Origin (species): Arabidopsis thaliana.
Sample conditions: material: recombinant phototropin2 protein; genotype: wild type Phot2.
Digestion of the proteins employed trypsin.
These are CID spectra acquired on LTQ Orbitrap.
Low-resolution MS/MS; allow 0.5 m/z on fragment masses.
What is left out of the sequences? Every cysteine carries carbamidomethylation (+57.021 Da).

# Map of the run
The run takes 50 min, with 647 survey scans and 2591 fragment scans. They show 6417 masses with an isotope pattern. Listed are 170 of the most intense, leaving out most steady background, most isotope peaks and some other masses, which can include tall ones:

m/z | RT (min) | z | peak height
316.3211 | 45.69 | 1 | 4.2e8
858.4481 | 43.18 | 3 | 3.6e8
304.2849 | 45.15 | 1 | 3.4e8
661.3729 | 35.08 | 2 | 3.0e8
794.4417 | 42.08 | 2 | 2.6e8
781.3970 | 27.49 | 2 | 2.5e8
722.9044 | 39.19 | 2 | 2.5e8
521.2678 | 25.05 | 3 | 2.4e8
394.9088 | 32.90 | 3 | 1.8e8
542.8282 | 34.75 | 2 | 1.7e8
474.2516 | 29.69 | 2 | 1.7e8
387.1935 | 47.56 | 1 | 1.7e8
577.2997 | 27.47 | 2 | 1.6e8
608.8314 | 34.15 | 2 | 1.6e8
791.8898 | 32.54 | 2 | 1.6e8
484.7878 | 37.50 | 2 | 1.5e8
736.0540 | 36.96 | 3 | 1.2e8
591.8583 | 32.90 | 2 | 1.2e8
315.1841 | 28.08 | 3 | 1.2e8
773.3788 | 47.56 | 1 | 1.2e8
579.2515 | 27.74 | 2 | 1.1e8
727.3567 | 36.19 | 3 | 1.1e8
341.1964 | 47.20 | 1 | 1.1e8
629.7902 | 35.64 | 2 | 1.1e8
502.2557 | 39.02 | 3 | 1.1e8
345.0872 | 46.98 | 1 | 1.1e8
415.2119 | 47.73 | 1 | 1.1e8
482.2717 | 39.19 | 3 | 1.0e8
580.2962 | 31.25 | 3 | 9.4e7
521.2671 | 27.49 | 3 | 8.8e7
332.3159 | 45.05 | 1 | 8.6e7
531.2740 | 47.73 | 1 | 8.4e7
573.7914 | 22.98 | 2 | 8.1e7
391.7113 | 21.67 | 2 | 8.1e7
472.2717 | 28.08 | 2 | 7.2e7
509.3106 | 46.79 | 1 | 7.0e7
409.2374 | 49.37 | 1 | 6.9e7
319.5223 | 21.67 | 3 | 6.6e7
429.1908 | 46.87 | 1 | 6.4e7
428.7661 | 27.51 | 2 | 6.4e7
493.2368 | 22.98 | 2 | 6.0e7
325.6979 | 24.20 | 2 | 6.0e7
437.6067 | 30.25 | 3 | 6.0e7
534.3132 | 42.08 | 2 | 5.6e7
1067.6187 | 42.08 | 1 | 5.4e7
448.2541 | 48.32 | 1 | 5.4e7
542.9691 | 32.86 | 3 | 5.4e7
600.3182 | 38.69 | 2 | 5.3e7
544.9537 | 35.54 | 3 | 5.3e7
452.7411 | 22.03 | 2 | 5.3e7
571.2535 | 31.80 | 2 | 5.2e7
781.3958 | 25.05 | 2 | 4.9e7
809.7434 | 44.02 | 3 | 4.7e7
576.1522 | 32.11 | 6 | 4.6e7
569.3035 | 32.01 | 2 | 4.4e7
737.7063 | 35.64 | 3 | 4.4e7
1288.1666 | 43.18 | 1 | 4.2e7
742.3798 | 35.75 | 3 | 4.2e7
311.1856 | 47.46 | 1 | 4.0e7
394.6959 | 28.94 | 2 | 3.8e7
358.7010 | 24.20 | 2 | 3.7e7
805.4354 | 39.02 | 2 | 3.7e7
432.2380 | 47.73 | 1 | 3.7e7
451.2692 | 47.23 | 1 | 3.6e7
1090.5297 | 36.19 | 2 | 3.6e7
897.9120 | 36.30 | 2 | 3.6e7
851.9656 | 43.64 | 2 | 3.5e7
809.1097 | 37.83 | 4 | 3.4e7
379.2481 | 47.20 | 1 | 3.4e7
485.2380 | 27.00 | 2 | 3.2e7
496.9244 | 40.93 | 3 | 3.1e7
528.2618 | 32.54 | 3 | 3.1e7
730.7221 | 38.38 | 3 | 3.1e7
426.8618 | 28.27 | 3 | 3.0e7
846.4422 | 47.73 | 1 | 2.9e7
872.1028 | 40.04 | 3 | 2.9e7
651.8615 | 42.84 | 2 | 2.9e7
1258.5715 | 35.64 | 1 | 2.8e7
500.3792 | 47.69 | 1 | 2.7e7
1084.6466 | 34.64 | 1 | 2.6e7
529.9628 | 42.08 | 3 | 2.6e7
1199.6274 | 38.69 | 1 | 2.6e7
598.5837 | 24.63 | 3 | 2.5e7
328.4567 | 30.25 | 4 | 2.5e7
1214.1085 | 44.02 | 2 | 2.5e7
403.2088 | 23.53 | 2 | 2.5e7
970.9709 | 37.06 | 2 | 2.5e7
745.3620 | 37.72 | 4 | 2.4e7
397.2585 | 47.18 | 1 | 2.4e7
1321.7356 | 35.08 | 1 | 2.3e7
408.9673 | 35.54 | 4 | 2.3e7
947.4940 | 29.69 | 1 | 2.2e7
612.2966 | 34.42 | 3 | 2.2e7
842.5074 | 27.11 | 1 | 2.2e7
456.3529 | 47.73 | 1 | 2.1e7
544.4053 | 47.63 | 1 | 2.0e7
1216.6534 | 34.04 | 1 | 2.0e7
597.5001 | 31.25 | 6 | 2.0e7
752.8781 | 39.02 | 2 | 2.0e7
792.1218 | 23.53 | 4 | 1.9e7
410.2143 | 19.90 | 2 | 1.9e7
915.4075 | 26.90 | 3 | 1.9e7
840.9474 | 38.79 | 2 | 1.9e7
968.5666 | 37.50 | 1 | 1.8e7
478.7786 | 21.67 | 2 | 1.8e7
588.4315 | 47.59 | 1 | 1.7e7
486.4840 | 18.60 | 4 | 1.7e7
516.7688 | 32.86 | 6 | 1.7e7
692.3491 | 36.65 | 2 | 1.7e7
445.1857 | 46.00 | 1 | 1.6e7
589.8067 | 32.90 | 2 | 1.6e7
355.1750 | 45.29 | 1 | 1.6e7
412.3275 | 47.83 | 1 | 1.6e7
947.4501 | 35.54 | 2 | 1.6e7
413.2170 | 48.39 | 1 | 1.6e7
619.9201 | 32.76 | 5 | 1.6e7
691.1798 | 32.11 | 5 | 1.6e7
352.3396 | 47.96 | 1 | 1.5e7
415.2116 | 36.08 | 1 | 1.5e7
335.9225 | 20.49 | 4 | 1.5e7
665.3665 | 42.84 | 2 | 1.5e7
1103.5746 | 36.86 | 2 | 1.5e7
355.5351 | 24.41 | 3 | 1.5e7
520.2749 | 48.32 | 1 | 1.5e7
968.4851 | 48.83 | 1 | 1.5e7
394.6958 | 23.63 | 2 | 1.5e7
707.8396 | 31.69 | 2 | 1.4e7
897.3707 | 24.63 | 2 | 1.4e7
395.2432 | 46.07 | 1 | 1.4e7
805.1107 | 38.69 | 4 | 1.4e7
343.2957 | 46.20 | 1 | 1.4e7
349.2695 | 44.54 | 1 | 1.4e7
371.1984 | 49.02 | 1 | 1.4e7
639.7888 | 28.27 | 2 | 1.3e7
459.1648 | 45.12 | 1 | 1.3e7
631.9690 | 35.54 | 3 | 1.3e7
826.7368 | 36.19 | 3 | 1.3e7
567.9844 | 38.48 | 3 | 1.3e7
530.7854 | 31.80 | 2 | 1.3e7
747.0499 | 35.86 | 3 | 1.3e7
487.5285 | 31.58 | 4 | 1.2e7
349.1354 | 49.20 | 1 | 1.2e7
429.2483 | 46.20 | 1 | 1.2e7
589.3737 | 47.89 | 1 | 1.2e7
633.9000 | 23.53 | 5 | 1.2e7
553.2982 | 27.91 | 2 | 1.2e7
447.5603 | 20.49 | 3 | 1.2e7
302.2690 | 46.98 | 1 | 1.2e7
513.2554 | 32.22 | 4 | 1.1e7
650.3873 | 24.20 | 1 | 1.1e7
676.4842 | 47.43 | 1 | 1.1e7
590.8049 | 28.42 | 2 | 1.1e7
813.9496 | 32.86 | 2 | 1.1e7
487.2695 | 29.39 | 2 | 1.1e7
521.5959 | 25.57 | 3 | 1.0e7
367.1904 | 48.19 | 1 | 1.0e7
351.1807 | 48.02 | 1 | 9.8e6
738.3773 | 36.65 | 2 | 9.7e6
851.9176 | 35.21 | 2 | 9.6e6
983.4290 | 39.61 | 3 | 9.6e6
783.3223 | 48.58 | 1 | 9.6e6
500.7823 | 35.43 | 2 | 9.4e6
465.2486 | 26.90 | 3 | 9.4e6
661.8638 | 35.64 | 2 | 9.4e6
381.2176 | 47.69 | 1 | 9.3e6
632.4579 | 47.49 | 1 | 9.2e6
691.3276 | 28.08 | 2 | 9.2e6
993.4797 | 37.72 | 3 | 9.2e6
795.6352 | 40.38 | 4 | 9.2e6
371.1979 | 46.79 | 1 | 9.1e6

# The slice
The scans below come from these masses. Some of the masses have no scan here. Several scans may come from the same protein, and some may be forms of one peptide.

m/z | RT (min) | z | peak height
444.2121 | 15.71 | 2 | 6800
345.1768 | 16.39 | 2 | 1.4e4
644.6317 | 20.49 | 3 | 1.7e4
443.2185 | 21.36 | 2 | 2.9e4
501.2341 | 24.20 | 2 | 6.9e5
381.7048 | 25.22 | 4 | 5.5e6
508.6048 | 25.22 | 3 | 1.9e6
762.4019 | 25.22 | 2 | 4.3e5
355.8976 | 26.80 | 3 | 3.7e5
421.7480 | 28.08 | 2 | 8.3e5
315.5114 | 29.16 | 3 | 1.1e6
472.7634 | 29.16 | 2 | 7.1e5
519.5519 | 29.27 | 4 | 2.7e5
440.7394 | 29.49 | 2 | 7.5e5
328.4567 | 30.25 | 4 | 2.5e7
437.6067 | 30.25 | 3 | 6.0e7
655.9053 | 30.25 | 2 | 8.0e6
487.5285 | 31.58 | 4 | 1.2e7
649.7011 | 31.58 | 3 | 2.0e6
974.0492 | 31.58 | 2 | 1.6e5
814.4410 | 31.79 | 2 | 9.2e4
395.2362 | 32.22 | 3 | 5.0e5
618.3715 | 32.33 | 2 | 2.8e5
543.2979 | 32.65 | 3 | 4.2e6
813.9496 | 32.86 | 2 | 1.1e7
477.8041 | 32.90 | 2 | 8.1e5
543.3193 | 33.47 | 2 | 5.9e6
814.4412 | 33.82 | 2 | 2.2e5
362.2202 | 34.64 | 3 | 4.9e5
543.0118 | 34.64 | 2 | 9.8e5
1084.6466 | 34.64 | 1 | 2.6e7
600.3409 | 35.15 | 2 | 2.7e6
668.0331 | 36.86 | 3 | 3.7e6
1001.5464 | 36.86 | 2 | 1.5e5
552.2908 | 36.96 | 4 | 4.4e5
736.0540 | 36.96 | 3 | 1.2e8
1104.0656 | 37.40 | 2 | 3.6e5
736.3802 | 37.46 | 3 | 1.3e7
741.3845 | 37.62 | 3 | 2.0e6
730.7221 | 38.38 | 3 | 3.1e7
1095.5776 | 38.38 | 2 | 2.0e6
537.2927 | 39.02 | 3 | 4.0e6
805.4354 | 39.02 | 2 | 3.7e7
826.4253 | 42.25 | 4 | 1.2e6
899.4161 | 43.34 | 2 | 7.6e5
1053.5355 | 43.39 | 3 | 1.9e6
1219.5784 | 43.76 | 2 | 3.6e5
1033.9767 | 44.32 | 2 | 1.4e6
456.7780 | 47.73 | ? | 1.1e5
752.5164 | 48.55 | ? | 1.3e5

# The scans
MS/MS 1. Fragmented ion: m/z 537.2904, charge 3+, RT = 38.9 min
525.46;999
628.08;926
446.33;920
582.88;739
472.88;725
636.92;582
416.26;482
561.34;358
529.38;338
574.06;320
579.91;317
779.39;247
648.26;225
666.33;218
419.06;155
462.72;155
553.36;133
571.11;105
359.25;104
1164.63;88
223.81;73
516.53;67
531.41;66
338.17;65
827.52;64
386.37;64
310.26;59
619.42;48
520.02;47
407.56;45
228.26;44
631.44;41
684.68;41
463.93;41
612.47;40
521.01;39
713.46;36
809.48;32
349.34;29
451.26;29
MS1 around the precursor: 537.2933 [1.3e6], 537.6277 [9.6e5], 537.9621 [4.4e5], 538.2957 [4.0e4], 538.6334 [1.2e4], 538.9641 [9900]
Putative peptide: [Gln->pyro-Glu]-QLINTLLNRDPSSR (very strong)
From: Phototropin-2 (PHOT2, P93025)
Assignments: 223.81 y4²⁺ | 310.26 a3 | 338.17 b3 | 349.34 y3 | 359.25 y6²⁺ | 416.26 y7²⁺ | 419.06 y11-H2O³⁺ | 446.33 y4 | 462.72 y12³⁺ | 472.88 y8²⁺ | 516.53 b9-H2O²⁺ | 525.46 b9²⁺ | 529.38 y9²⁺ | 531.41 precursor-H2O³⁺ | 553.36 b5 | 561.34 y5 | 571.11 y10-H2O²⁺ or y10-NH3²⁺ | 574.06 b10-H2O²⁺ | 579.91 y10²⁺ | 582.88 b10²⁺ | 631.44 b11²⁺ | 636.92 y11²⁺ | 648.26 b6-H2O | 666.33 b6 | 779.39 b7 | 1164.63 b10

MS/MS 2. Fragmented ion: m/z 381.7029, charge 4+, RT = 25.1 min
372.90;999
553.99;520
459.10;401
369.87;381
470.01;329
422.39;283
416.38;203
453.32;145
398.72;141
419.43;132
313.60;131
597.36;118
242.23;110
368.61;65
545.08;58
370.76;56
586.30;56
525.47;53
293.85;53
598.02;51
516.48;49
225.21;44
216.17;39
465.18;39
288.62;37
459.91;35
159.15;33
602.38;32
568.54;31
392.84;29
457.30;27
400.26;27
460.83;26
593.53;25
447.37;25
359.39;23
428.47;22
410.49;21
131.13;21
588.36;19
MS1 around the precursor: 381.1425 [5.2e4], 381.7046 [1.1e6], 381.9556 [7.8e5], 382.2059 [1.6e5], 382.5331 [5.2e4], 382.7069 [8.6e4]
Putative peptide: IQASGETVGLHHFK (very strong)
From: Phototropin-2 (PHOT2, P93025)
Assignments: 225.21 b2-NH3 | 242.23 b2 | 313.60 y8³⁺ | 369.87 y6²⁺ or y10-H2O³⁺ | 398.72 y11-H2O³⁺ | 400.26 b4 | 419.43 y7²⁺ | 422.39 b9²⁺ | 457.30 b5 | 470.01 y8²⁺ | 553.99 y10-H2O²⁺ | 586.30 b6 | 597.36 y11-H2O²⁺

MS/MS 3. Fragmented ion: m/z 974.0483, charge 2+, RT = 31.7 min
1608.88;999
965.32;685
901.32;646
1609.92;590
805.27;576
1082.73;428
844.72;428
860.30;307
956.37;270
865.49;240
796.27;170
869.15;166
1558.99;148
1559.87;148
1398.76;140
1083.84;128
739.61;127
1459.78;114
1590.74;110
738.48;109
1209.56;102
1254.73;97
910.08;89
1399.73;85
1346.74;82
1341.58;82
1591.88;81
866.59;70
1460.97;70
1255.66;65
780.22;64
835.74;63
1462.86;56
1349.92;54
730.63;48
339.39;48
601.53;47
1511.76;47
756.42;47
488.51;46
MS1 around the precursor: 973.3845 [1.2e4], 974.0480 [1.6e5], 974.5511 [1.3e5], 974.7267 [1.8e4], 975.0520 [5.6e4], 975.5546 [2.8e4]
Putative peptide: PIKPLGSGDTGSVHLVELK (very strong)
From: Phototropin-2 (PHOT2, P93025)
Assignments: 339.39 b3 | 488.51 y4 | 601.53 y5 | 730.63 b15²⁺ | 738.48 y6 | 756.42 y15²⁺ | 780.22 b16²⁺ | 805.27 y16²⁺ | 844.72 b17²⁺ | 860.30 y17-H2O²⁺ | 865.49 b9 | 866.59 b9 13C | 869.15 y17²⁺ | 901.32 b18²⁺ | 965.32 precursor-H2O²⁺ | 1082.73 y10 | 1083.84 y10 13C | 1209.56 b13 | 1254.73 y12 | 1255.66 y12 13C | 1341.58 y13 | 1346.74 b14 | 1398.76 y14 | 1399.73 y14 13C | 1459.78 b15 | 1460.97 b15 13C | 1511.76 y15 | 1558.99 b16 | 1559.87 b16 13C | 1608.88 y16 | 1609.92 y16 13C

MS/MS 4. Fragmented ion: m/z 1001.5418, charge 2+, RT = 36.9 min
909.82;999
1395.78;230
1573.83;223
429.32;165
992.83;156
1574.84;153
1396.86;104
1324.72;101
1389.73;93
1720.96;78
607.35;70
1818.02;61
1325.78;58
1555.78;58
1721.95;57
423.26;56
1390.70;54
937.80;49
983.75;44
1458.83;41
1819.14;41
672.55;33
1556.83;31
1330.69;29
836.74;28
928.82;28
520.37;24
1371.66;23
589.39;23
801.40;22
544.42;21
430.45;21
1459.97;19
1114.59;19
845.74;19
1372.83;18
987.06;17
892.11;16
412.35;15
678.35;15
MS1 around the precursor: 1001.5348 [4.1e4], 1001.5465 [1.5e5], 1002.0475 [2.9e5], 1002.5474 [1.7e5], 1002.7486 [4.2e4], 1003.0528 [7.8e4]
Putative peptide: SPPPLDAPLSIIEKDPNAK (very strong)
From: Phototropin-2 (PHOT2, P93025)
Assignments: 429.32 y4 | 430.45 y4 13C | 544.42 y5 | 589.39 b6-H2O | 607.35 b6 | 672.55 y6 | 678.35 b7 | 801.40 y7 | 909.82 y17²⁺ | 992.83 precursor-H2O²⁺ | 1114.59 y10 | 1324.72 y12 | 1325.78 y12 13C | 1330.69 b13 | 1395.78 y13 | 1396.86 y13 13C | 1458.83 b14 | 1459.97 b14 13C | 1555.78 b15-H2O | 1573.83 b15 | 1574.84 b15 13C | 1720.96 y16 | 1721.95 y16 13C | 1818.02 y17 | 1819.14 y17 13C

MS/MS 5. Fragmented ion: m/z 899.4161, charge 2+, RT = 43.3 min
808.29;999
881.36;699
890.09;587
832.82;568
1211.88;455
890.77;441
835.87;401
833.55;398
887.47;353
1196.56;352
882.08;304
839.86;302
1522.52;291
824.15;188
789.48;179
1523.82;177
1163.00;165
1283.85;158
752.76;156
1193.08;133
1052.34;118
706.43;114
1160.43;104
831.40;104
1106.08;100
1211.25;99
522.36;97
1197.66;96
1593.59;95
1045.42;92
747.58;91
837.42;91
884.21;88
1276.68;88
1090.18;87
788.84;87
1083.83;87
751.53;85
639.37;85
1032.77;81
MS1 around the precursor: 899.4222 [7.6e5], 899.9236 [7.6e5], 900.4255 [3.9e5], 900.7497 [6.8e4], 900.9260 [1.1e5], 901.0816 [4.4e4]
Putative peptide: DGHIVLADFDLSFM[Oxidation]TT (very strong)
From: Phototropin-2 (PHOT2, P93025)
Assignments: 522.36 b5 | 706.43 b7 | 789.48 b14²⁺ | 839.86 b15²⁺ | 890.09 precursor-H2O²⁺ | 1196.56 b11 | 1197.66 b11 13C | 1276.68 y11 | 1283.85 b12

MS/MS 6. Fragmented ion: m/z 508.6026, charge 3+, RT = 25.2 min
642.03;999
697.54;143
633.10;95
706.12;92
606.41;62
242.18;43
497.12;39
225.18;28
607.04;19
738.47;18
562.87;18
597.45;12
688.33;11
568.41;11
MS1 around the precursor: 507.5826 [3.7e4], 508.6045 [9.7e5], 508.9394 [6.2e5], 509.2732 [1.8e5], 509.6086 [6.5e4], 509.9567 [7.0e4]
Putative peptide: IQASGETVGLHHFK (strong)
From: Phototropin-2 (PHOT2, P93025)
Assignments: 225.18 b2-NH3 | 242.18 b2 | 606.41 y11²⁺ | 633.10 y12-H2O²⁺ | 642.03 y12²⁺ | 706.12 y13²⁺ | 738.47 y6

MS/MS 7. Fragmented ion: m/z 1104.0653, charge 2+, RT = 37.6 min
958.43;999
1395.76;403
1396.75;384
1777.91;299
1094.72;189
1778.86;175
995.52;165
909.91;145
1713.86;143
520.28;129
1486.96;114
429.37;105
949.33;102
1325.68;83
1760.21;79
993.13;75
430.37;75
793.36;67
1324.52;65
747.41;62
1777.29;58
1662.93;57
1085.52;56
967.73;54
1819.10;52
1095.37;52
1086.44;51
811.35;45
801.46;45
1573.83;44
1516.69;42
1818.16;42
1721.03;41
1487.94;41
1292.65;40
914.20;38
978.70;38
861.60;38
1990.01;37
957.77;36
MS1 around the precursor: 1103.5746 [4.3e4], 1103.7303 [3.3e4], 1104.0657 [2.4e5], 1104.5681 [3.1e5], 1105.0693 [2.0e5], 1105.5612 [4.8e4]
Putative peptide: GM[Oxidation]SPPPLDAPLSIIEKDPN[Deamidated]AK (strong)
From: Phototropin-2 (PHOT2, P93025)
Assignments: 747.41 y14-H2O²⁺ | 793.36 b8-H2O | 811.35 b8 | 861.60 y16²⁺ | 909.91 y17²⁺ | 958.43 y18²⁺ | 993.13 y19-H2O²⁺ | 995.52 b19²⁺ | 1094.72 precursor-H2O²⁺ | 1292.65 b13 | 1325.68 y12 | 1396.75 y13 | 1516.69 b15-H2O | 1662.93 b16 | 1777.91 b17 | 1778.86 b17 13C | 1819.10 y17 | 1990.01 b19

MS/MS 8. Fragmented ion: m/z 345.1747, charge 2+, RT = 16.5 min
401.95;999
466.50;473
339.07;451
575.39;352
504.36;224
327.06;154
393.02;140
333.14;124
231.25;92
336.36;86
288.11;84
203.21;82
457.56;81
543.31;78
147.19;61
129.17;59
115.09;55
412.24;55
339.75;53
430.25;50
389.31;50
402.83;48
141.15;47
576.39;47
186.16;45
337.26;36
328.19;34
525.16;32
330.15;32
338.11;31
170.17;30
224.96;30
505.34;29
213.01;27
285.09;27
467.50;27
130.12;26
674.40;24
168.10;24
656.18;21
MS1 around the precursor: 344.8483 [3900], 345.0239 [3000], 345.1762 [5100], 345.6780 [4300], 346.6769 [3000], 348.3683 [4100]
Putative peptide: GGAN[Deamidated]EIK (very strong)
From: Phototropin-2 (PHOT2, P93025)
Assignments: 115.09 b2 | 129.17 y1-H2O | 147.19 y1 | 168.10 b3-H2O | 186.16 b3 | 288.11 y5²⁺ | 336.36 precursor-H2O²⁺ | 389.31 y3 | 412.24 b5-H2O | 430.25 b5 | 504.36 y4 | 505.34 y4 13C | 543.31 b6 | 575.39 y5 | 576.39 y5 13C

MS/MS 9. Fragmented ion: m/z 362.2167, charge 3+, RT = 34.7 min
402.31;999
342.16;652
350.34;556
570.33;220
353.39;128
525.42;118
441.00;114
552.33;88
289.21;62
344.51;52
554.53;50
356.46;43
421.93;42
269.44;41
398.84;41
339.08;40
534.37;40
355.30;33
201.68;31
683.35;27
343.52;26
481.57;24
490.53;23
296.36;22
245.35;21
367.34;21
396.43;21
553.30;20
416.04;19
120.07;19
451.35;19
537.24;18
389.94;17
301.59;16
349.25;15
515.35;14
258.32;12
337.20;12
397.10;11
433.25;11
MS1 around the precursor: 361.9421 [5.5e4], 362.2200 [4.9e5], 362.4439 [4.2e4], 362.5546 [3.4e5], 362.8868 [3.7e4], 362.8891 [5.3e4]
Putative peptide: QLINTLLNR (strong)
From: Phototropin-2 (PHOT2, P93025)
Assignments: 201.68 y3²⁺ | 289.21 y2 | 342.16 b6²⁺ | 355.30 b3 | 398.84 b7²⁺ | 402.31 y3 | 515.35 y4 | 552.33 b5-H2O | 570.33 b5 | 683.35 b6

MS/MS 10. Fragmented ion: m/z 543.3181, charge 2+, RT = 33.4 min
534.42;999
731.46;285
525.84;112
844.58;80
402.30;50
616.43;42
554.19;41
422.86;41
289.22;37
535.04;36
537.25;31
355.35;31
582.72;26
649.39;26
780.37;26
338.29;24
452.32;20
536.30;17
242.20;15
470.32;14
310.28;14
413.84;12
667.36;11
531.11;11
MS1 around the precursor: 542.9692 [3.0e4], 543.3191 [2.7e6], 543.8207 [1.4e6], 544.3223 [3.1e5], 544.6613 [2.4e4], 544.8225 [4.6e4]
Compared with scan 9, the neutral mass is about 0.99 Da heavier. Shared peaks include that scan's b3, y2 and y3.
Putative peptide: QLIN[Deamidated]TLLNR (very strong)
From: Phototropin-2 (PHOT2, P93025)
Assignments: 242.20 b2 | 289.22 y2 | 338.29 b3-NH3 | 355.35 b3 | 402.30 y3 | 422.86 y7²⁺ | 452.32 b4-H2O | 470.32 b4 | 534.42 precursor-H2O²⁺ | 554.19 b5-NH3 | 616.43 y5 | 731.46 y6 | 780.37 b7-NH3 | 844.58 y7

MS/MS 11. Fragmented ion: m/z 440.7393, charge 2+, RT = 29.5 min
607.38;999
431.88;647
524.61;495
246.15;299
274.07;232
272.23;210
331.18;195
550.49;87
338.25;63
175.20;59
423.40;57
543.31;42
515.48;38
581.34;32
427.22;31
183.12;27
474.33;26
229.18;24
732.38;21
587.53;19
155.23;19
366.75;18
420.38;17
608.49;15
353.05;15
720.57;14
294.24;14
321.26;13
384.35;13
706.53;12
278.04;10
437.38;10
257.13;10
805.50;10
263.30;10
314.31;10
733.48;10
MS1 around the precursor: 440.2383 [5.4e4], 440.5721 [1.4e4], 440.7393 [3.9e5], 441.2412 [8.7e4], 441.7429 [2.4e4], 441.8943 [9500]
Putative peptide: CLGIVYR (very strong)
From: Phototropin-2 (PHOT2, P93025)
Assignments: 175.20 y1 | 246.15 a2 | 274.07 b2 | 331.18 b3 | 338.25 y2 | 427.22 b4-NH3 | 431.88 precursor-H2O²⁺ | 543.31 b5 | 550.49 y4 | 607.38 y5 | 608.49 y5 13C

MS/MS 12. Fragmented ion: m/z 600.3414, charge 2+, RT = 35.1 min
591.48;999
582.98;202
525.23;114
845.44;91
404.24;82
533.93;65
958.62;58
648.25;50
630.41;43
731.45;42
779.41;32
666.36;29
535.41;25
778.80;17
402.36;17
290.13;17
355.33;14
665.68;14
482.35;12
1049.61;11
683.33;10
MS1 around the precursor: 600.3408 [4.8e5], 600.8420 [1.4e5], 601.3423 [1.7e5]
Relative to scan 9, this peptide measures about 115.04 Da heavier. Shared peaks include scan 9's b3. Moved by the same mass: scan 9's y2 to 404.24 (y3 here), y4 to 630.41 (y5 here).
Putative peptide: QLINTLLNRD (very strong)
From: Phototropin-2 (PHOT2, P93025)
Assignments: 290.13 y2 | 355.33 b3 | 404.24 y3 | 533.93 b9²⁺ | 591.48 precursor-H2O²⁺ | 630.41 y5 | 666.36 b6-NH3 | 731.45 y6 | 779.41 b7-NH3 | 845.44 y7 | 958.62 y8 | 1049.61 b9-NH3

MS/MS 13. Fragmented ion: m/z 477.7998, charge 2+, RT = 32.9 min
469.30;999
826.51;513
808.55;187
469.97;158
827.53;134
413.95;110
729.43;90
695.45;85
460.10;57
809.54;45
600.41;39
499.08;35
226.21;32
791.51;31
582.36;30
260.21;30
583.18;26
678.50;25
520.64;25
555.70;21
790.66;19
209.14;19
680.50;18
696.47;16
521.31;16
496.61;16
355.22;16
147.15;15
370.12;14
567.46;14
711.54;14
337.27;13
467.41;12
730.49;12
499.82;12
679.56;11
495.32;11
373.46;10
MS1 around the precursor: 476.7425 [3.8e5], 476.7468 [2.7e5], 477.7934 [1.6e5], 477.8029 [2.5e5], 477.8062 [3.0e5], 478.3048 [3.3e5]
Putative peptide: KPENILLK (very strong)
From: Phototropin-2 (PHOT2, P93025)
Assignments: 147.15 y1 | 226.21 b2 | 260.21 y2 | 413.95 y7²⁺ | 582.36 b5 | 600.41 y5 | 678.50 b6-NH3 | 679.56 b6-NH3 13C | 695.45 b6 | 696.47 b6 13C | 729.43 y6 | 730.49 y6 13C | 791.51 b7-NH3 | 808.55 b7 | 826.51 y7 | 827.53 y7 13C

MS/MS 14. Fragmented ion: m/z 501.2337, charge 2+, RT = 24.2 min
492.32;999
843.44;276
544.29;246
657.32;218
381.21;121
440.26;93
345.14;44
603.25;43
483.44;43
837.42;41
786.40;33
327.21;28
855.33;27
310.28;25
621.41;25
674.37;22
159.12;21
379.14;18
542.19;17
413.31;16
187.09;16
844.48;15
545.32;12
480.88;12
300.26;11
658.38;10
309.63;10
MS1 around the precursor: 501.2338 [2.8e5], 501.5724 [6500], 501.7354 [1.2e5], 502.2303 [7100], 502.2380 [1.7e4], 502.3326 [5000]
Putative peptide: GTGELYAM[Dioxidation]K (strong)
From: Phototropin-2 (PHOT2, P93025)
Assignments: 159.12 b2 | 310.28 y2 | 327.21 b4-H2O | 345.14 b4 | 381.21 y3 | 440.26 b5-H2O | 492.32 precursor-H2O²⁺ | 544.29 y4 | 545.32 y4 13C | 603.25 b6-H2O | 621.41 b6 | 657.32 y5 | 658.38 y5 13C | 674.37 b7-H2O | 786.40 y6 | 837.42 b8-H2O | 843.44 y7 | 844.48 y7 13C | 855.33 b8

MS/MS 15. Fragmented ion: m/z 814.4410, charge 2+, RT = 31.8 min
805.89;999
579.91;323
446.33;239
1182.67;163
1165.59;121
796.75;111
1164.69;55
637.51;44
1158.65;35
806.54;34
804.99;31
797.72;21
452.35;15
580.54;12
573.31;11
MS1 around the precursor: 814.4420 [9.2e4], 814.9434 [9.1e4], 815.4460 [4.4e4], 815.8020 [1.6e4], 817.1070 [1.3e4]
Relative to scan 1, this peptide measures about 18.02 Da heavier. Shared peaks include scan 1's y4 and y10²⁺. Shifted by that mass: scan 1's b10 to 1182.67.
Putative peptide: QLIN[Deamidated]TLLNRDPSSR (moderate)
From: Phototropin-2 (PHOT2, P93025), if the peptide is right
Assignments: 446.33 y4 | 452.35 b4-H2O | 579.91 y10²⁺ | 637.51 y11²⁺ | 805.89 precursor-H2O²⁺ | 1158.65 y10 | 1164.69 b10-H2O | 1165.59 b10-NH3 | 1182.67 b10

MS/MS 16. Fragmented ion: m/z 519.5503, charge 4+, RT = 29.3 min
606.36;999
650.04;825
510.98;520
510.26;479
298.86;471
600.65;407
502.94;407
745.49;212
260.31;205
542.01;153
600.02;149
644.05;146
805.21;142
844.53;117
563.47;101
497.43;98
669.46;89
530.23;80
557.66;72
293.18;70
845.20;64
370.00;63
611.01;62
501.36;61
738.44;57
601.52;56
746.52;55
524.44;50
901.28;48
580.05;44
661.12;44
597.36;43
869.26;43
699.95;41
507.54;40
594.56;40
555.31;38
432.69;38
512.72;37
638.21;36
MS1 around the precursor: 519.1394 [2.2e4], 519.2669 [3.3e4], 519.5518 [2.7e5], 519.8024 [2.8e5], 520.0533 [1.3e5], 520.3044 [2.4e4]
Compared with scan 3, this peptide measures about 128.09 Da heavier. Shared peaks include that scan's y6, y16²⁺ and y17²⁺.
Putative peptide: KPIKPLGSGDTGSVHLVELK (very strong)
From: Phototropin-2 (PHOT2, P93025)
Assignments: 260.31 y2 | 497.43 b10²⁺ | 530.23 b16³⁺ | 542.01 y10²⁺ | 606.36 b18³⁺ | 650.04 y19³⁺ | 669.46 b14²⁺ | 699.95 y14²⁺ | 738.44 y6 | 805.21 y16²⁺ | 869.26 y17²⁺

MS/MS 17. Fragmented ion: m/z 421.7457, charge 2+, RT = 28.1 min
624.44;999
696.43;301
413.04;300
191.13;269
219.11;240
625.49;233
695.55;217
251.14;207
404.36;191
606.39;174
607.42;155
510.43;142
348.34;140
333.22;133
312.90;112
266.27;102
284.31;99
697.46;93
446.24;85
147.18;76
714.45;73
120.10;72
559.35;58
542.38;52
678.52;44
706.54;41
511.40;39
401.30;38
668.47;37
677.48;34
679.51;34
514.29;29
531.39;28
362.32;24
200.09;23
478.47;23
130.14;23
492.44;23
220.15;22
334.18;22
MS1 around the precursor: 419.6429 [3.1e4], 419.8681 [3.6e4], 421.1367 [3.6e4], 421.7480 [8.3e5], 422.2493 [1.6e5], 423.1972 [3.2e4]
Putative peptide: FANILHK (very strong)
From: Phototropin-2 (PHOT2, P93025)
Assignments: 130.14 y1-NH3 | 147.18 y1 | 191.13 a2 | 219.11 b2 | 266.27 y2-H2O | 284.31 y2 | 312.90 y5²⁺ | 333.22 b3 | 348.34 y6²⁺ | 413.04 precursor-H2O²⁺ | 446.24 b4 | 492.44 y4-H2O | 510.43 y4 | 511.40 y4 13C | 531.39 a5 | 542.38 b5-NH3 | 559.35 b5 | 606.39 y5-H2O | 624.44 y5 | 625.49 y5 13C | 668.47 a6 | 677.48 y6-H2O | 695.55 y6 | 696.43 b6 | 697.46 b6 13C

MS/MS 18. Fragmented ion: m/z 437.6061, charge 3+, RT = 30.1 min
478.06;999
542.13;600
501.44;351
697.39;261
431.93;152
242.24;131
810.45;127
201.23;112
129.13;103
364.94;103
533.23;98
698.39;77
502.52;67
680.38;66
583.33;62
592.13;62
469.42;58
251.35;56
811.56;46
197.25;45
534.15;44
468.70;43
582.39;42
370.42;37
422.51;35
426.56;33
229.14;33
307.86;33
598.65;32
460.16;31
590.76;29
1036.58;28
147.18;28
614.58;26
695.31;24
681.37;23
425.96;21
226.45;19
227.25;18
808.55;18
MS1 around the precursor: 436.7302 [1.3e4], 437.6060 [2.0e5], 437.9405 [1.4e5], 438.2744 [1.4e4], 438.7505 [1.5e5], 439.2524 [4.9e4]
Putative peptide: DLKPENILLKK (very strong)
From: Phototropin-2 (PHOT2, P93025)
Assignments: 129.13 y1-H2O | 147.18 y1 | 201.23 a2 | 229.14 b2 | 251.35 y4²⁺ | 307.86 y5²⁺ | 364.94 y6²⁺ | 370.42 y3-H2O | 431.93 precursor-H2O³⁺ | 478.06 y8²⁺ | 501.44 y4 | 502.52 y4 13C | 533.23 y9-H2O²⁺ or y9-NH3²⁺ | 542.13 y9²⁺ | 583.33 b5 | 598.65 y10²⁺ | 614.58 y5 | 680.38 b6-NH3 | 681.37 b6-NH3 13C | 697.39 b6 | 698.39 b6 13C | 810.45 b7 | 811.56 b7 13C | 1036.58 b9

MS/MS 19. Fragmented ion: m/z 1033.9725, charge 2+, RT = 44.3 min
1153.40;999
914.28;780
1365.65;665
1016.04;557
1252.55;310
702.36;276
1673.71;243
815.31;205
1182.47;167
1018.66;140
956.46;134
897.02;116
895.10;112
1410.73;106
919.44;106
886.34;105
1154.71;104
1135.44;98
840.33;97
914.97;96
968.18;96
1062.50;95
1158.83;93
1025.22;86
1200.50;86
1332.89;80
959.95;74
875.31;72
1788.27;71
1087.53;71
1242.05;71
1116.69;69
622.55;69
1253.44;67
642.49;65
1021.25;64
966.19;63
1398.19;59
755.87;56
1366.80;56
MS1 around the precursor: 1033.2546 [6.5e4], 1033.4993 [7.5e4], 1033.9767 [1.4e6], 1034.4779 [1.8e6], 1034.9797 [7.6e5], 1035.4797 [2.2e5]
Putative peptide: WEDDGVLVN[Deamidated]STDLDIDLF (strong)
From: Phototropin-2 (PHOT2, P93025)
Assignments: 702.36 b6 | 815.31 b7 | 886.34 a8 | 914.28 b8 | 1025.22 precursor-H2O²⁺ | 1135.44 y10-H2O | 1153.40 y10 | 1200.50 b11-NH3 | 1252.55 y11 | 1253.44 y11 13C | 1365.65 y12 | 1366.80 y12 13C | 1673.71 b15

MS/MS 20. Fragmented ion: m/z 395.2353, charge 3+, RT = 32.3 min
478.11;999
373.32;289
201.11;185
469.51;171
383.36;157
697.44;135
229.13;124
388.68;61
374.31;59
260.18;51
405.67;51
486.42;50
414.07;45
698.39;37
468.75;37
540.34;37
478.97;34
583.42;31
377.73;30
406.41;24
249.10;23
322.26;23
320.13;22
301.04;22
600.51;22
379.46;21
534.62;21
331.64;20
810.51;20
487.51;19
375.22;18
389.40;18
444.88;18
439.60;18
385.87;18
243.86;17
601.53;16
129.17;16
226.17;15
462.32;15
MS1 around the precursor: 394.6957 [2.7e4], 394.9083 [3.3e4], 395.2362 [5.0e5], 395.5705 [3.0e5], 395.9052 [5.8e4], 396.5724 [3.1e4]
Against scan 18, this peptide measures about 127.11 Da lighter. Recurring here: scan 18's b2 and b5. Moved by the same mass, divided by the ion's charge: that scan's y9²⁺ to 478.11 (y8²⁺ here).
Putative peptide: DLKPEN[Deamidated]ILLK (strong); else DLKPENILLK isolated at M+1 (very weak)
From: Phototropin-2 (PHOT2, P93025)
Assignments for the first candidate: 201.11 a2 | 229.13 b2 | 260.18 y2 | 373.32 y3 | 374.31 y3 13C | 406.41 b7²⁺ | 469.51 y8-H2O²⁺ or y4-NH3 | 478.11 y8²⁺ | 486.42 y4 | 487.51 y4 13C | 583.42 b5 | 698.39 b6 | 810.51 y7-NH3

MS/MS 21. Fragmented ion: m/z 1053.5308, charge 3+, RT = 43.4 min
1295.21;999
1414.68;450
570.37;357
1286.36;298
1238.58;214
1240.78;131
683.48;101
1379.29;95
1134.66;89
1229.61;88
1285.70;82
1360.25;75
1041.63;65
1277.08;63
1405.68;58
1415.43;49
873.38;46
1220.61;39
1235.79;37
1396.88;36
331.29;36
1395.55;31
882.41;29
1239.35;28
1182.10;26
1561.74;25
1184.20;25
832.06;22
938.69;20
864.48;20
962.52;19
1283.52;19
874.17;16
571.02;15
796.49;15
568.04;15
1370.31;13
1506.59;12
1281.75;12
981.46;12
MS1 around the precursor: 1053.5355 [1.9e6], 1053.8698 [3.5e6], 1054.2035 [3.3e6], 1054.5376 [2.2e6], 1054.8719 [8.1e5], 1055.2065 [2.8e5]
Putative peptide: DGHIVLADFDLSFMTTCTPQLIIPAAPSK (strong)
From: Phototropin-2 (PHOT2, P93025)
Assignments: 331.29 y3 | 570.37 y6 | 683.48 y7 | 796.49 y8 | 832.06 b15²⁺ | 873.38 b16-H2O²⁺ | 882.41 b16²⁺ | 938.69 y17²⁺ | 1134.66 y11 | 1182.10 b21²⁺ | 1229.61 b22-H2O²⁺ | 1235.79 y12 | 1238.58 b22²⁺ | 1286.36 b23-H2O²⁺ | 1295.21 b23²⁺ | 1379.29 b25²⁺ | 1405.68 b26-H2O²⁺ | 1414.68 b26²⁺ | 1561.74 b14

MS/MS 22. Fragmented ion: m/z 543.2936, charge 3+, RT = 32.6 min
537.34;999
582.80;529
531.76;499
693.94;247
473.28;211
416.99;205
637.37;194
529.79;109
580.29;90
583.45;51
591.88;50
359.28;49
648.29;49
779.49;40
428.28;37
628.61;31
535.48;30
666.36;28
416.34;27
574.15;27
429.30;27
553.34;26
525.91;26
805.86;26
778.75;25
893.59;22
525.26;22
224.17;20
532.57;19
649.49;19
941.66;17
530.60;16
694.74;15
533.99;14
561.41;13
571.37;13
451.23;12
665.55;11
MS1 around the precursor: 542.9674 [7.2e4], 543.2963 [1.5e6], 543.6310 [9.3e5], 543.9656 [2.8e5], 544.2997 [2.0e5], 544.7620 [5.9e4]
Against scan 1, this peptide measures about 18.01 Da heavier. The peaks in common include that scan's y6²⁺, y8²⁺, y9²⁺, y10²⁺ and y11²⁺. Moved by the same mass, divided by the ion's charge: scan 1's b10²⁺ to 591.88.
Putative peptide: QLINTLLN[Deamidated]RDPSSR (very strong)
From: Phototropin-2 (PHOT2, P93025)
Assignments: 359.28 y6²⁺ | 416.99 y7²⁺ | 428.28 y4-H2O | 473.28 y8²⁺ | 525.26 b9-H2O²⁺ | 529.79 y9²⁺ | 537.34 precursor-H2O³⁺ | 553.34 b5-NH3 | 580.29 y10²⁺ | 582.80 b10-H2O²⁺ | 591.88 b10²⁺ | 637.37 y11²⁺ | 666.36 b6-NH3 | 693.94 y12²⁺ | 779.49 b7-NH3 | 893.59 b8-H2O

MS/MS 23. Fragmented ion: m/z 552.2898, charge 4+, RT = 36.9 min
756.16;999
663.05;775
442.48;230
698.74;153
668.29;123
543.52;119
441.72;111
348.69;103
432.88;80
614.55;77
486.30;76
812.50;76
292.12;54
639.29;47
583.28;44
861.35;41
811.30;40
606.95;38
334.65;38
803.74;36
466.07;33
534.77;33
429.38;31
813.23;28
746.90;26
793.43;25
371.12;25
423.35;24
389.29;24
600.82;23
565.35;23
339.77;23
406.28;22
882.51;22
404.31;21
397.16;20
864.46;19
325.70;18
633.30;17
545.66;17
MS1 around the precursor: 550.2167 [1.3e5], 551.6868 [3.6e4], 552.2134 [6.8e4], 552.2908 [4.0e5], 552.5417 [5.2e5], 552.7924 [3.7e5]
Against scan 4, the neutral mass is about 204.06 Da heavier. Shared peaks include that scan's y4. Moved by the same mass: that scan's b6 to 811.30 (b8 here), b7 to 882.51 (b9 here).
Putative peptide: GM[Oxidation]SPPPLDAPLSIIEKDPNAK (very strong)
From: Phototropin-2 (PHOT2, P93025)
Assignments: 292.12 b3 | 348.69 b7²⁺ | 371.12 b4-H2O | 389.29 b4 | 429.38 y4 | 441.72 b9²⁺ | 442.48 y12³⁺ | 486.30 b5 | 565.35 b6-H2O | 583.28 b6 | 614.55 y11²⁺ | 663.05 y12²⁺ | 668.29 y19³⁺ or a7 | 698.74 y13²⁺ | 756.16 y14²⁺ | 793.43 b8-H2O | 811.30 b8 | 812.50 y15²⁺ | 882.51 b9

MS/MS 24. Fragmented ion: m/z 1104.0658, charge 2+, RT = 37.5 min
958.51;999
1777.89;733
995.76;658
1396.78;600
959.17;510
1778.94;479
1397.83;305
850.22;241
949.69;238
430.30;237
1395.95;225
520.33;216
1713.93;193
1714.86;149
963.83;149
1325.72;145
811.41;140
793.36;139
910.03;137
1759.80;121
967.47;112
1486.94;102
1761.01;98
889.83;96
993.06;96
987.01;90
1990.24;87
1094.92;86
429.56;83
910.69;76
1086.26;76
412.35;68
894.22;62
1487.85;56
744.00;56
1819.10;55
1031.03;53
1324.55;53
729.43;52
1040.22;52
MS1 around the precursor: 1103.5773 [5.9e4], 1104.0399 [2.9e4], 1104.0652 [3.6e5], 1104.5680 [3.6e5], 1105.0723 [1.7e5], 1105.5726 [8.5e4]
The same precursor as scan 7 and at about the same time. Shared peaks include scan 7's b8, b17, b19²⁺, y12, y13, y17, y17²⁺ and y18²⁺.
Putative peptide: GM[Oxidation]SPPPLDAPLSIIEKDPN[Deamidated]AK (strong)
From: Phototropin-2 (PHOT2, P93025)
Assignments: 412.35 y4-H2O | 430.30 y4 | 793.36 b8-H2O | 811.41 b8 | 910.03 y17²⁺ | 949.69 y18-H2O²⁺ | 958.51 y18²⁺ | 993.06 y19-H2O²⁺ | 995.76 b19²⁺ | 1031.03 b20²⁺ | 1094.92 precursor-H2O²⁺ | 1325.72 y12 | 1396.78 y13 | 1397.83 y13 13C | 1759.80 b17-H2O | 1777.89 b17 | 1778.94 b17 13C | 1819.10 y17

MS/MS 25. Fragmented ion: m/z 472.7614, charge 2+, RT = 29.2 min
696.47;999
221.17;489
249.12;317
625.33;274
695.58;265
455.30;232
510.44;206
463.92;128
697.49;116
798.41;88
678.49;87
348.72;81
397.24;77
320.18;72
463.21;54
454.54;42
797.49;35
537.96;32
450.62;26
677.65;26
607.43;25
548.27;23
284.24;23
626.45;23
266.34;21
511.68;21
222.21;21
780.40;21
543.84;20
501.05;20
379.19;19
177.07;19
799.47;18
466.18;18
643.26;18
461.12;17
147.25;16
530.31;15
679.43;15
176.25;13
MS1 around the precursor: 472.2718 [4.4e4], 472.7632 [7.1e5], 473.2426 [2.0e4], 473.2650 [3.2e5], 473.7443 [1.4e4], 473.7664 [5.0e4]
Relative to scan 17, the neutral mass is about 102.03 Da heavier. Shared peaks include that scan's y2, y4 and y6²⁺. Shifted by that mass: that scan's b4 to 548.27 (b5 here), b6 to 798.41 (b7 here).
Putative peptide: TFAN[Deamidated]ILHK (very strong)
From: Phototropin-2 (PHOT2, P93025)
Assignments: 221.17 a2 | 249.12 b2 | 284.24 y2 | 320.18 b3 | 348.72 y6²⁺ | 397.24 y3 | 463.92 precursor-H2O²⁺ | 510.44 y4 | 530.31 b5-H2O | 548.27 b5 | 607.43 y5-H2O | 625.33 y5 | 626.45 y5 13C | 696.47 y6 | 697.49 y6 13C | 780.40 b7-H2O | 798.41 b7 | 799.47 b7 13C

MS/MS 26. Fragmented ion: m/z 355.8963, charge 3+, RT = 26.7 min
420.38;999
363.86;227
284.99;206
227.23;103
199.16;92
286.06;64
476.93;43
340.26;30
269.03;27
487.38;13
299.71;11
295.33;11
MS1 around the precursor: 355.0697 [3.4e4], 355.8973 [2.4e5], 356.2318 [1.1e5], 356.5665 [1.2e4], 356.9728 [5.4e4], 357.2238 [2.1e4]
Putative peptide: LIIPAAPSKR (strong)
From: Phototropin-2 (PHOT2, P93025)
Assignments: 199.16 a2 | 227.23 b2 | 340.26 b3 | 363.86 y7²⁺ | 420.38 y8²⁺ | 476.93 y9²⁺ | 487.38 y4

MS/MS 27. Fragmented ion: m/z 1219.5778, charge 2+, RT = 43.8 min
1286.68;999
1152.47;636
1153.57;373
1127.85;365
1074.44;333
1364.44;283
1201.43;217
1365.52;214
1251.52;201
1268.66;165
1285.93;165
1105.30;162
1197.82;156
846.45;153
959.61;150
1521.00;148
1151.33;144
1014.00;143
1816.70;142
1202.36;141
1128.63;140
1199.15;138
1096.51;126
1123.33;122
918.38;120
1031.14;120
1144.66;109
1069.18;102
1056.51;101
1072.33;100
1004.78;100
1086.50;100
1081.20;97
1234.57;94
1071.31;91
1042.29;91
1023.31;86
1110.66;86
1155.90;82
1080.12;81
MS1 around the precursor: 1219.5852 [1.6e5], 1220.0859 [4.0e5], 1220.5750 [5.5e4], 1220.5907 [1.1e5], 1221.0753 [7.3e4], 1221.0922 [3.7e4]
Putative peptide: DIKW[Oxidation]EDDGVLVNSTDLDIDLF (very weak)
From: Phototropin-2 (PHOT2, P93025), if the peptide is right
Assignments: 918.38 b7 | 1056.51 b9-H2O | 1074.44 b9 | 1152.47 y10 | 1153.57 y10 13C | 1234.57 y11-NH3 | 1251.52 y11 | 1268.66 b11-H2O | 1286.68 b11 | 1364.44 y12 | 1365.52 y12 13C | 1816.70 b16

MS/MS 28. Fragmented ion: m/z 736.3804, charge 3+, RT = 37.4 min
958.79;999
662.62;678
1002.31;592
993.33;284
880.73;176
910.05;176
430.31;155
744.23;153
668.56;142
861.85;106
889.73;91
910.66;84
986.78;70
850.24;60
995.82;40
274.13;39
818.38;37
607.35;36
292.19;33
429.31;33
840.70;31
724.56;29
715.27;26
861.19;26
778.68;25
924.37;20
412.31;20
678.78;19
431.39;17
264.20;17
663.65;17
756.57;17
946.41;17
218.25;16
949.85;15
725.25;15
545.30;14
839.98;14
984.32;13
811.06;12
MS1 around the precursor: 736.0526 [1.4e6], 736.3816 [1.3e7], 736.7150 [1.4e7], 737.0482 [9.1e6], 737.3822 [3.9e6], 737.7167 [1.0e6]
Same neutral mass as scan 24, in a different charge state and at about the same time. The peaks in common include that scan's b19²⁺, y4, y17²⁺ and y18²⁺.
Putative peptide: GM[Oxidation]SPPPLDAPLSIIEKDPN[Deamidated]AK (strong)
From: Phototropin-2 (PHOT2, P93025)
Assignments: 274.13 b3-H2O | 292.19 b3 | 430.31 y4 | 431.39 y4 13C | 607.35 y17³⁺ | 668.56 y19³⁺ | 861.85 y16²⁺ | 880.73 b17-H2O²⁺ | 889.73 b17²⁺ | 910.05 y17²⁺ | 958.79 y18²⁺ | 993.33 y19-H2O²⁺ | 995.82 b19²⁺ | 1002.31 y19²⁺

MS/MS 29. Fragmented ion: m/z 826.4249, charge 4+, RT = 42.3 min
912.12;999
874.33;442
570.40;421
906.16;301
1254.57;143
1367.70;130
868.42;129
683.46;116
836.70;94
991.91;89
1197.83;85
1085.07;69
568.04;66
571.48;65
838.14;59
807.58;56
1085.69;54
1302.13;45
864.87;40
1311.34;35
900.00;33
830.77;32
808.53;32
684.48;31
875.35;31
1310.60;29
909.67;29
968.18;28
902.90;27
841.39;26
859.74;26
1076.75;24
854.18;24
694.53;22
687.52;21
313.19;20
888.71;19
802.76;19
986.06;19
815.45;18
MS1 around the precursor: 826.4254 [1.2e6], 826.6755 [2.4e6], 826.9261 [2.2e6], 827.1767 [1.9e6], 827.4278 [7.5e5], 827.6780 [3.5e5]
Putative peptide: not identified

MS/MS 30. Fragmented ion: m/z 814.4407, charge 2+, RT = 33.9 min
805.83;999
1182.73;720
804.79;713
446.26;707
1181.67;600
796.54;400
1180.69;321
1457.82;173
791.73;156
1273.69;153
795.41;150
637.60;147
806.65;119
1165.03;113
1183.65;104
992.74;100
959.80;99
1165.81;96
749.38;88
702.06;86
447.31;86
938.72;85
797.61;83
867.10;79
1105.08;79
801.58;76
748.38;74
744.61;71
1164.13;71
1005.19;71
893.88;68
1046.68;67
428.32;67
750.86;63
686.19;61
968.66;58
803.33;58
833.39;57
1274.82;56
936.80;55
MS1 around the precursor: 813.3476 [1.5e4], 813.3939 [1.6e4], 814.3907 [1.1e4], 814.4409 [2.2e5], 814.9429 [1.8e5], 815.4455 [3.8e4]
Putative peptide: QLINTLLN[Deamidated]RDPSSR (very weak); else QLIN[Deamidated]TLLNRDPSSR (very weak)
From: Phototropin-2 (PHOT2, P93025), if the peptide is right
Assignments for the first candidate: 428.32 y4-H2O | 446.26 y4 | 447.31 y4 13C | 637.60 y11²⁺ | 796.54 b7 | 797.61 b7 13C | 805.83 precursor-H2O²⁺ | 1182.73 b10 | 1183.65 b10 13C | 1273.69 y11 | 1274.82 y11 13C

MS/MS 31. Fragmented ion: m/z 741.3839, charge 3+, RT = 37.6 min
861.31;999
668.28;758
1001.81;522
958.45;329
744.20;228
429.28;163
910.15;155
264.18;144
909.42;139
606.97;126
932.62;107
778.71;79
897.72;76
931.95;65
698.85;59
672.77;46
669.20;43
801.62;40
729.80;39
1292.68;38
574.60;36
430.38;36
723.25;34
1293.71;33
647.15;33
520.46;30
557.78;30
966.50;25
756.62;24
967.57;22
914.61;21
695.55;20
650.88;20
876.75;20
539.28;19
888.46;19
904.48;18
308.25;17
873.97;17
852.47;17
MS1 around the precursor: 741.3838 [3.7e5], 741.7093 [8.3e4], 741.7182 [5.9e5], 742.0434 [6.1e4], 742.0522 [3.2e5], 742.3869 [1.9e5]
Putative peptide: unknown

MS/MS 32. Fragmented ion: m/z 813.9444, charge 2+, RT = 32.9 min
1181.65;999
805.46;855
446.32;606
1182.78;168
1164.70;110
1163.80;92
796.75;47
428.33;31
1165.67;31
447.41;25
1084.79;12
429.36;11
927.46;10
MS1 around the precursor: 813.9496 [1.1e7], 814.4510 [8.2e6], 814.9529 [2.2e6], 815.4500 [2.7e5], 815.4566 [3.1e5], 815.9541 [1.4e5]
Against scan 1, this peptide measures about 17.02 Da heavier. Recurring here: scan 1's y4. Shifted by that mass: that scan's b7 to 796.75, b10 to 1181.65.
Putative peptide: QLINTLLNRDPSSR (weak)
From: Phototropin-2 (PHOT2, P93025), if the peptide is right
Assignments: 428.33 y4-H2O | 446.32 y4 | 447.41 y4 13C | 796.75 b7 | 927.46 y8-NH3 | 1163.80 b10-H2O | 1164.70 b10-NH3 | 1165.67 b10-NH3 13C | 1181.65 b10 | 1182.78 b10 13C

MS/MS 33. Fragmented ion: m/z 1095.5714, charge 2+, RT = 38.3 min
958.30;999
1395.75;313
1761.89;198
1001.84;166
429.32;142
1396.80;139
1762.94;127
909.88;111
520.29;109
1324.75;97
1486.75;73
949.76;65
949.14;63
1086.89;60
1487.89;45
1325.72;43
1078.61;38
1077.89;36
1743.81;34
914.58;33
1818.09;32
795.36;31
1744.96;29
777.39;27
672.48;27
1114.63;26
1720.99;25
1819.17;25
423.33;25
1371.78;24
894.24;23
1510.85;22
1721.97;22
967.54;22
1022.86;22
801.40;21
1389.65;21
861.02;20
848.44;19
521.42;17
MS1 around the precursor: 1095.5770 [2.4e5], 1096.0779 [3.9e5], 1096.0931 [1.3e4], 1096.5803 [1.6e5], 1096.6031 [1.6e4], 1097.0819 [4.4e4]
Relative to scan 4, the neutral mass is about 188.06 Da heavier. Shared peaks include that scan's y6, y7, y10, y12, y13, y16, y17 and y17²⁺. Shifted by that mass: scan 4's b6 to 795.36 (b8 here), b15 to 1761.89 (b17 here).
Putative peptide: GMSPPPLDAPLSIIEKDPNAK (very strong)
From: Phototropin-2 (PHOT2, P93025)
Assignments: 429.32 y4 | 672.48 y6 | 777.39 b8-H2O | 795.36 b8 | 801.40 y7 | 848.44 b9-H2O | 861.02 y16²⁺ | 909.88 y17²⁺ | 914.58 y8 | 949.14 y18-H2O²⁺ | 958.30 y18²⁺ | 1001.84 y19²⁺ | 1114.63 y10 | 1324.75 y12 | 1325.72 y12 13C | 1371.78 b14-H2O | 1389.65 b14 | 1395.75 y13 | 1396.80 y13 13C | 1510.85 y14 | 1720.99 y16 | 1721.97 y16 13C | 1743.81 b17-H2O | 1761.89 b17 | 1762.94 b17 13C | 1818.09 y17 | 1819.17 y17 13C

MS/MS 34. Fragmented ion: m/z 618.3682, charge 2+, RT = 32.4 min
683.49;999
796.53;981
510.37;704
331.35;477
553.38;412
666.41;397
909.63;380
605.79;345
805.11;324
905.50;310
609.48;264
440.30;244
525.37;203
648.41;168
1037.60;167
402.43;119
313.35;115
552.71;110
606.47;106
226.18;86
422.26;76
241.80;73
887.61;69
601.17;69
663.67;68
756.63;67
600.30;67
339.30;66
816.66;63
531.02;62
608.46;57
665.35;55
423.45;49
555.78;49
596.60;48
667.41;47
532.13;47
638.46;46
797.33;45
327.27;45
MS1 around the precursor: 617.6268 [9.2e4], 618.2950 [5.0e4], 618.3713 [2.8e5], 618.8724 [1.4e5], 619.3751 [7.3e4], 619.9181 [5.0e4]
Against scan 21, this peptide measures about 1922.85 Da lighter. The peaks in common include that scan's y3, y7 and y8.
Putative peptide: TPQLIIPAAPSK (very strong)
From: Phototropin-2 (PHOT2, P93025)
Assignments: 313.35 y3-H2O | 327.27 b3 | 331.35 y3 | 402.43 y4 | 422.26 b4-H2O | 440.30 b4 | 525.37 a5 | 553.38 b5 | 609.48 precursor-H2O²⁺ | 638.46 a6 | 648.41 b6-H2O | 665.35 y7-H2O | 666.41 b6 | 667.41 b6 13C | 683.49 y7 | 796.53 y8 | 797.33 y8 13C | 816.66 b8-H2O | 887.61 b9-H2O | 905.50 b9 | 909.63 y9 | 1037.60 y10

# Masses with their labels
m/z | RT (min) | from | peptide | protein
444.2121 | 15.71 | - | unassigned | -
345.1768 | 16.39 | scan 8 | GGAN[Deamidated]EIK | PHOT2
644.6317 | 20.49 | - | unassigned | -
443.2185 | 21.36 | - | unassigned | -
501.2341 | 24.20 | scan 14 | GTGELYAM[Dioxidation]K | PHOT2
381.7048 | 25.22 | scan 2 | IQASGETVGLHHFK | PHOT2
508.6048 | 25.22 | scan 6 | IQASGETVGLHHFK | PHOT2
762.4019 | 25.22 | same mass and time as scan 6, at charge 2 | IQASGETVGLHHFK | PHOT2
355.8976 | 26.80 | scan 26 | LIIPAAPSKR | PHOT2
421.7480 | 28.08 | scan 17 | FANILHK | PHOT2
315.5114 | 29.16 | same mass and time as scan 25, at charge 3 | TFAN[Deamidated]ILHK | PHOT2
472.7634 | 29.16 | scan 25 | TFAN[Deamidated]ILHK | PHOT2
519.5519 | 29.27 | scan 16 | KPIKPLGSGDTGSVHLVELK | PHOT2
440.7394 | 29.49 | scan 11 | CLGIVYR | PHOT2
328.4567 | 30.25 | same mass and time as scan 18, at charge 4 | DLKPENILLKK | PHOT2
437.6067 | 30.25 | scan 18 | DLKPENILLKK | PHOT2
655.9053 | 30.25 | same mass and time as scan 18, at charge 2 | DLKPENILLKK | PHOT2
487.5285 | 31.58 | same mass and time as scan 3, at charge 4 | PIKPLGSGDTGSVHLVELK | PHOT2
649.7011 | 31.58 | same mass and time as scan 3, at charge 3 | PIKPLGSGDTGSVHLVELK | PHOT2
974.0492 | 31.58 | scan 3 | PIKPLGSGDTGSVHLVELK | PHOT2
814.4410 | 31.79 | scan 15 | QLIN[Deamidated]TLLNRDPSSR (uncertain) | PHOT2, if the peptide is right
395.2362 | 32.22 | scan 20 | DLKPEN[Deamidated]ILLK | PHOT2
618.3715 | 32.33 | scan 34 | TPQLIIPAAPSK | PHOT2
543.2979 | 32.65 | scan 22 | QLINTLLN[Deamidated]RDPSSR | PHOT2
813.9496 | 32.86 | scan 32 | QLINTLLNRDPSSR (uncertain) | PHOT2, if the peptide is right
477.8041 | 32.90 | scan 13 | KPENILLK | PHOT2
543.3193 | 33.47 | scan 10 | QLIN[Deamidated]TLLNR | PHOT2
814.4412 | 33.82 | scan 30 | QLINTLLN[Deamidated]RDPSSR (only a guess) | PHOT2, if the peptide is right
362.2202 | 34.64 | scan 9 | QLINTLLNR | PHOT2
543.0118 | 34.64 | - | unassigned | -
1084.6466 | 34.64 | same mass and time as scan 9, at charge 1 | QLINTLLNR | PHOT2
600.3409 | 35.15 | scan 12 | QLINTLLNRD | PHOT2
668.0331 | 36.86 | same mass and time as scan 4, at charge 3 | SPPPLDAPLSIIEKDPNAK | PHOT2
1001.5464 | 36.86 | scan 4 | SPPPLDAPLSIIEKDPNAK | PHOT2
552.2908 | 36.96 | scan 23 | GM[Oxidation]SPPPLDAPLSIIEKDPNAK | PHOT2
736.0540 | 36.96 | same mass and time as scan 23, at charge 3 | GM[Oxidation]SPPPLDAPLSIIEKDPNAK | PHOT2
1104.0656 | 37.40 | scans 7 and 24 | GM[Oxidation]SPPPLDAPLSIIEKDPN[Deamidated]AK | PHOT2
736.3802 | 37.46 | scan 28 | GM[Oxidation]SPPPLDAPLSIIEKDPN[Deamidated]AK | PHOT2
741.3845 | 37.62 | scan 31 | unassigned | -
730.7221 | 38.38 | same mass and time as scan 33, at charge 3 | GMSPPPLDAPLSIIEKDPNAK | PHOT2
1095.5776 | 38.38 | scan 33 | GMSPPPLDAPLSIIEKDPNAK | PHOT2
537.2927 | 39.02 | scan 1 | [Gln->pyro-Glu]-QLINTLLNRDPSSR | PHOT2
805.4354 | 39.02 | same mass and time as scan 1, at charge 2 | [Gln->pyro-Glu]-QLINTLLNRDPSSR | PHOT2
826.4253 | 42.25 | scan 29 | unassigned | -
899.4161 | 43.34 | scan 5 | DGHIVLADFDLSFM[Oxidation]TT | PHOT2
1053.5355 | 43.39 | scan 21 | DGHIVLADFDLSFMTTCTPQLIIPAAPSK | PHOT2
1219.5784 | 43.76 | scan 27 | DIKW[Oxidation]EDDGVLVNSTDLDIDLF (only a guess) | PHOT2, if the peptide is right
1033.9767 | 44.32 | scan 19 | WEDDGVLVN[Deamidated]STDLDIDLF | PHOT2
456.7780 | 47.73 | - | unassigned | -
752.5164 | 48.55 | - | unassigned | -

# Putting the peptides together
- Scans 1, 2, 3, 4, 5, 6, 7, 8, 9, 10, 11, 12, 13, 14, 16, 17, 18, 19, 20, 21, 22, 23, 24, 25, 26, 28, 33 and 34: 21 peptides of Phototropin-2 (PHOT2, P93025). These scans cover residues 565-606, 695-742, 812-819, 835-848, 853-859, 874-894 and 898-915 of its 915 residues. Scans 15, 27, 30 and 32 may belong here too.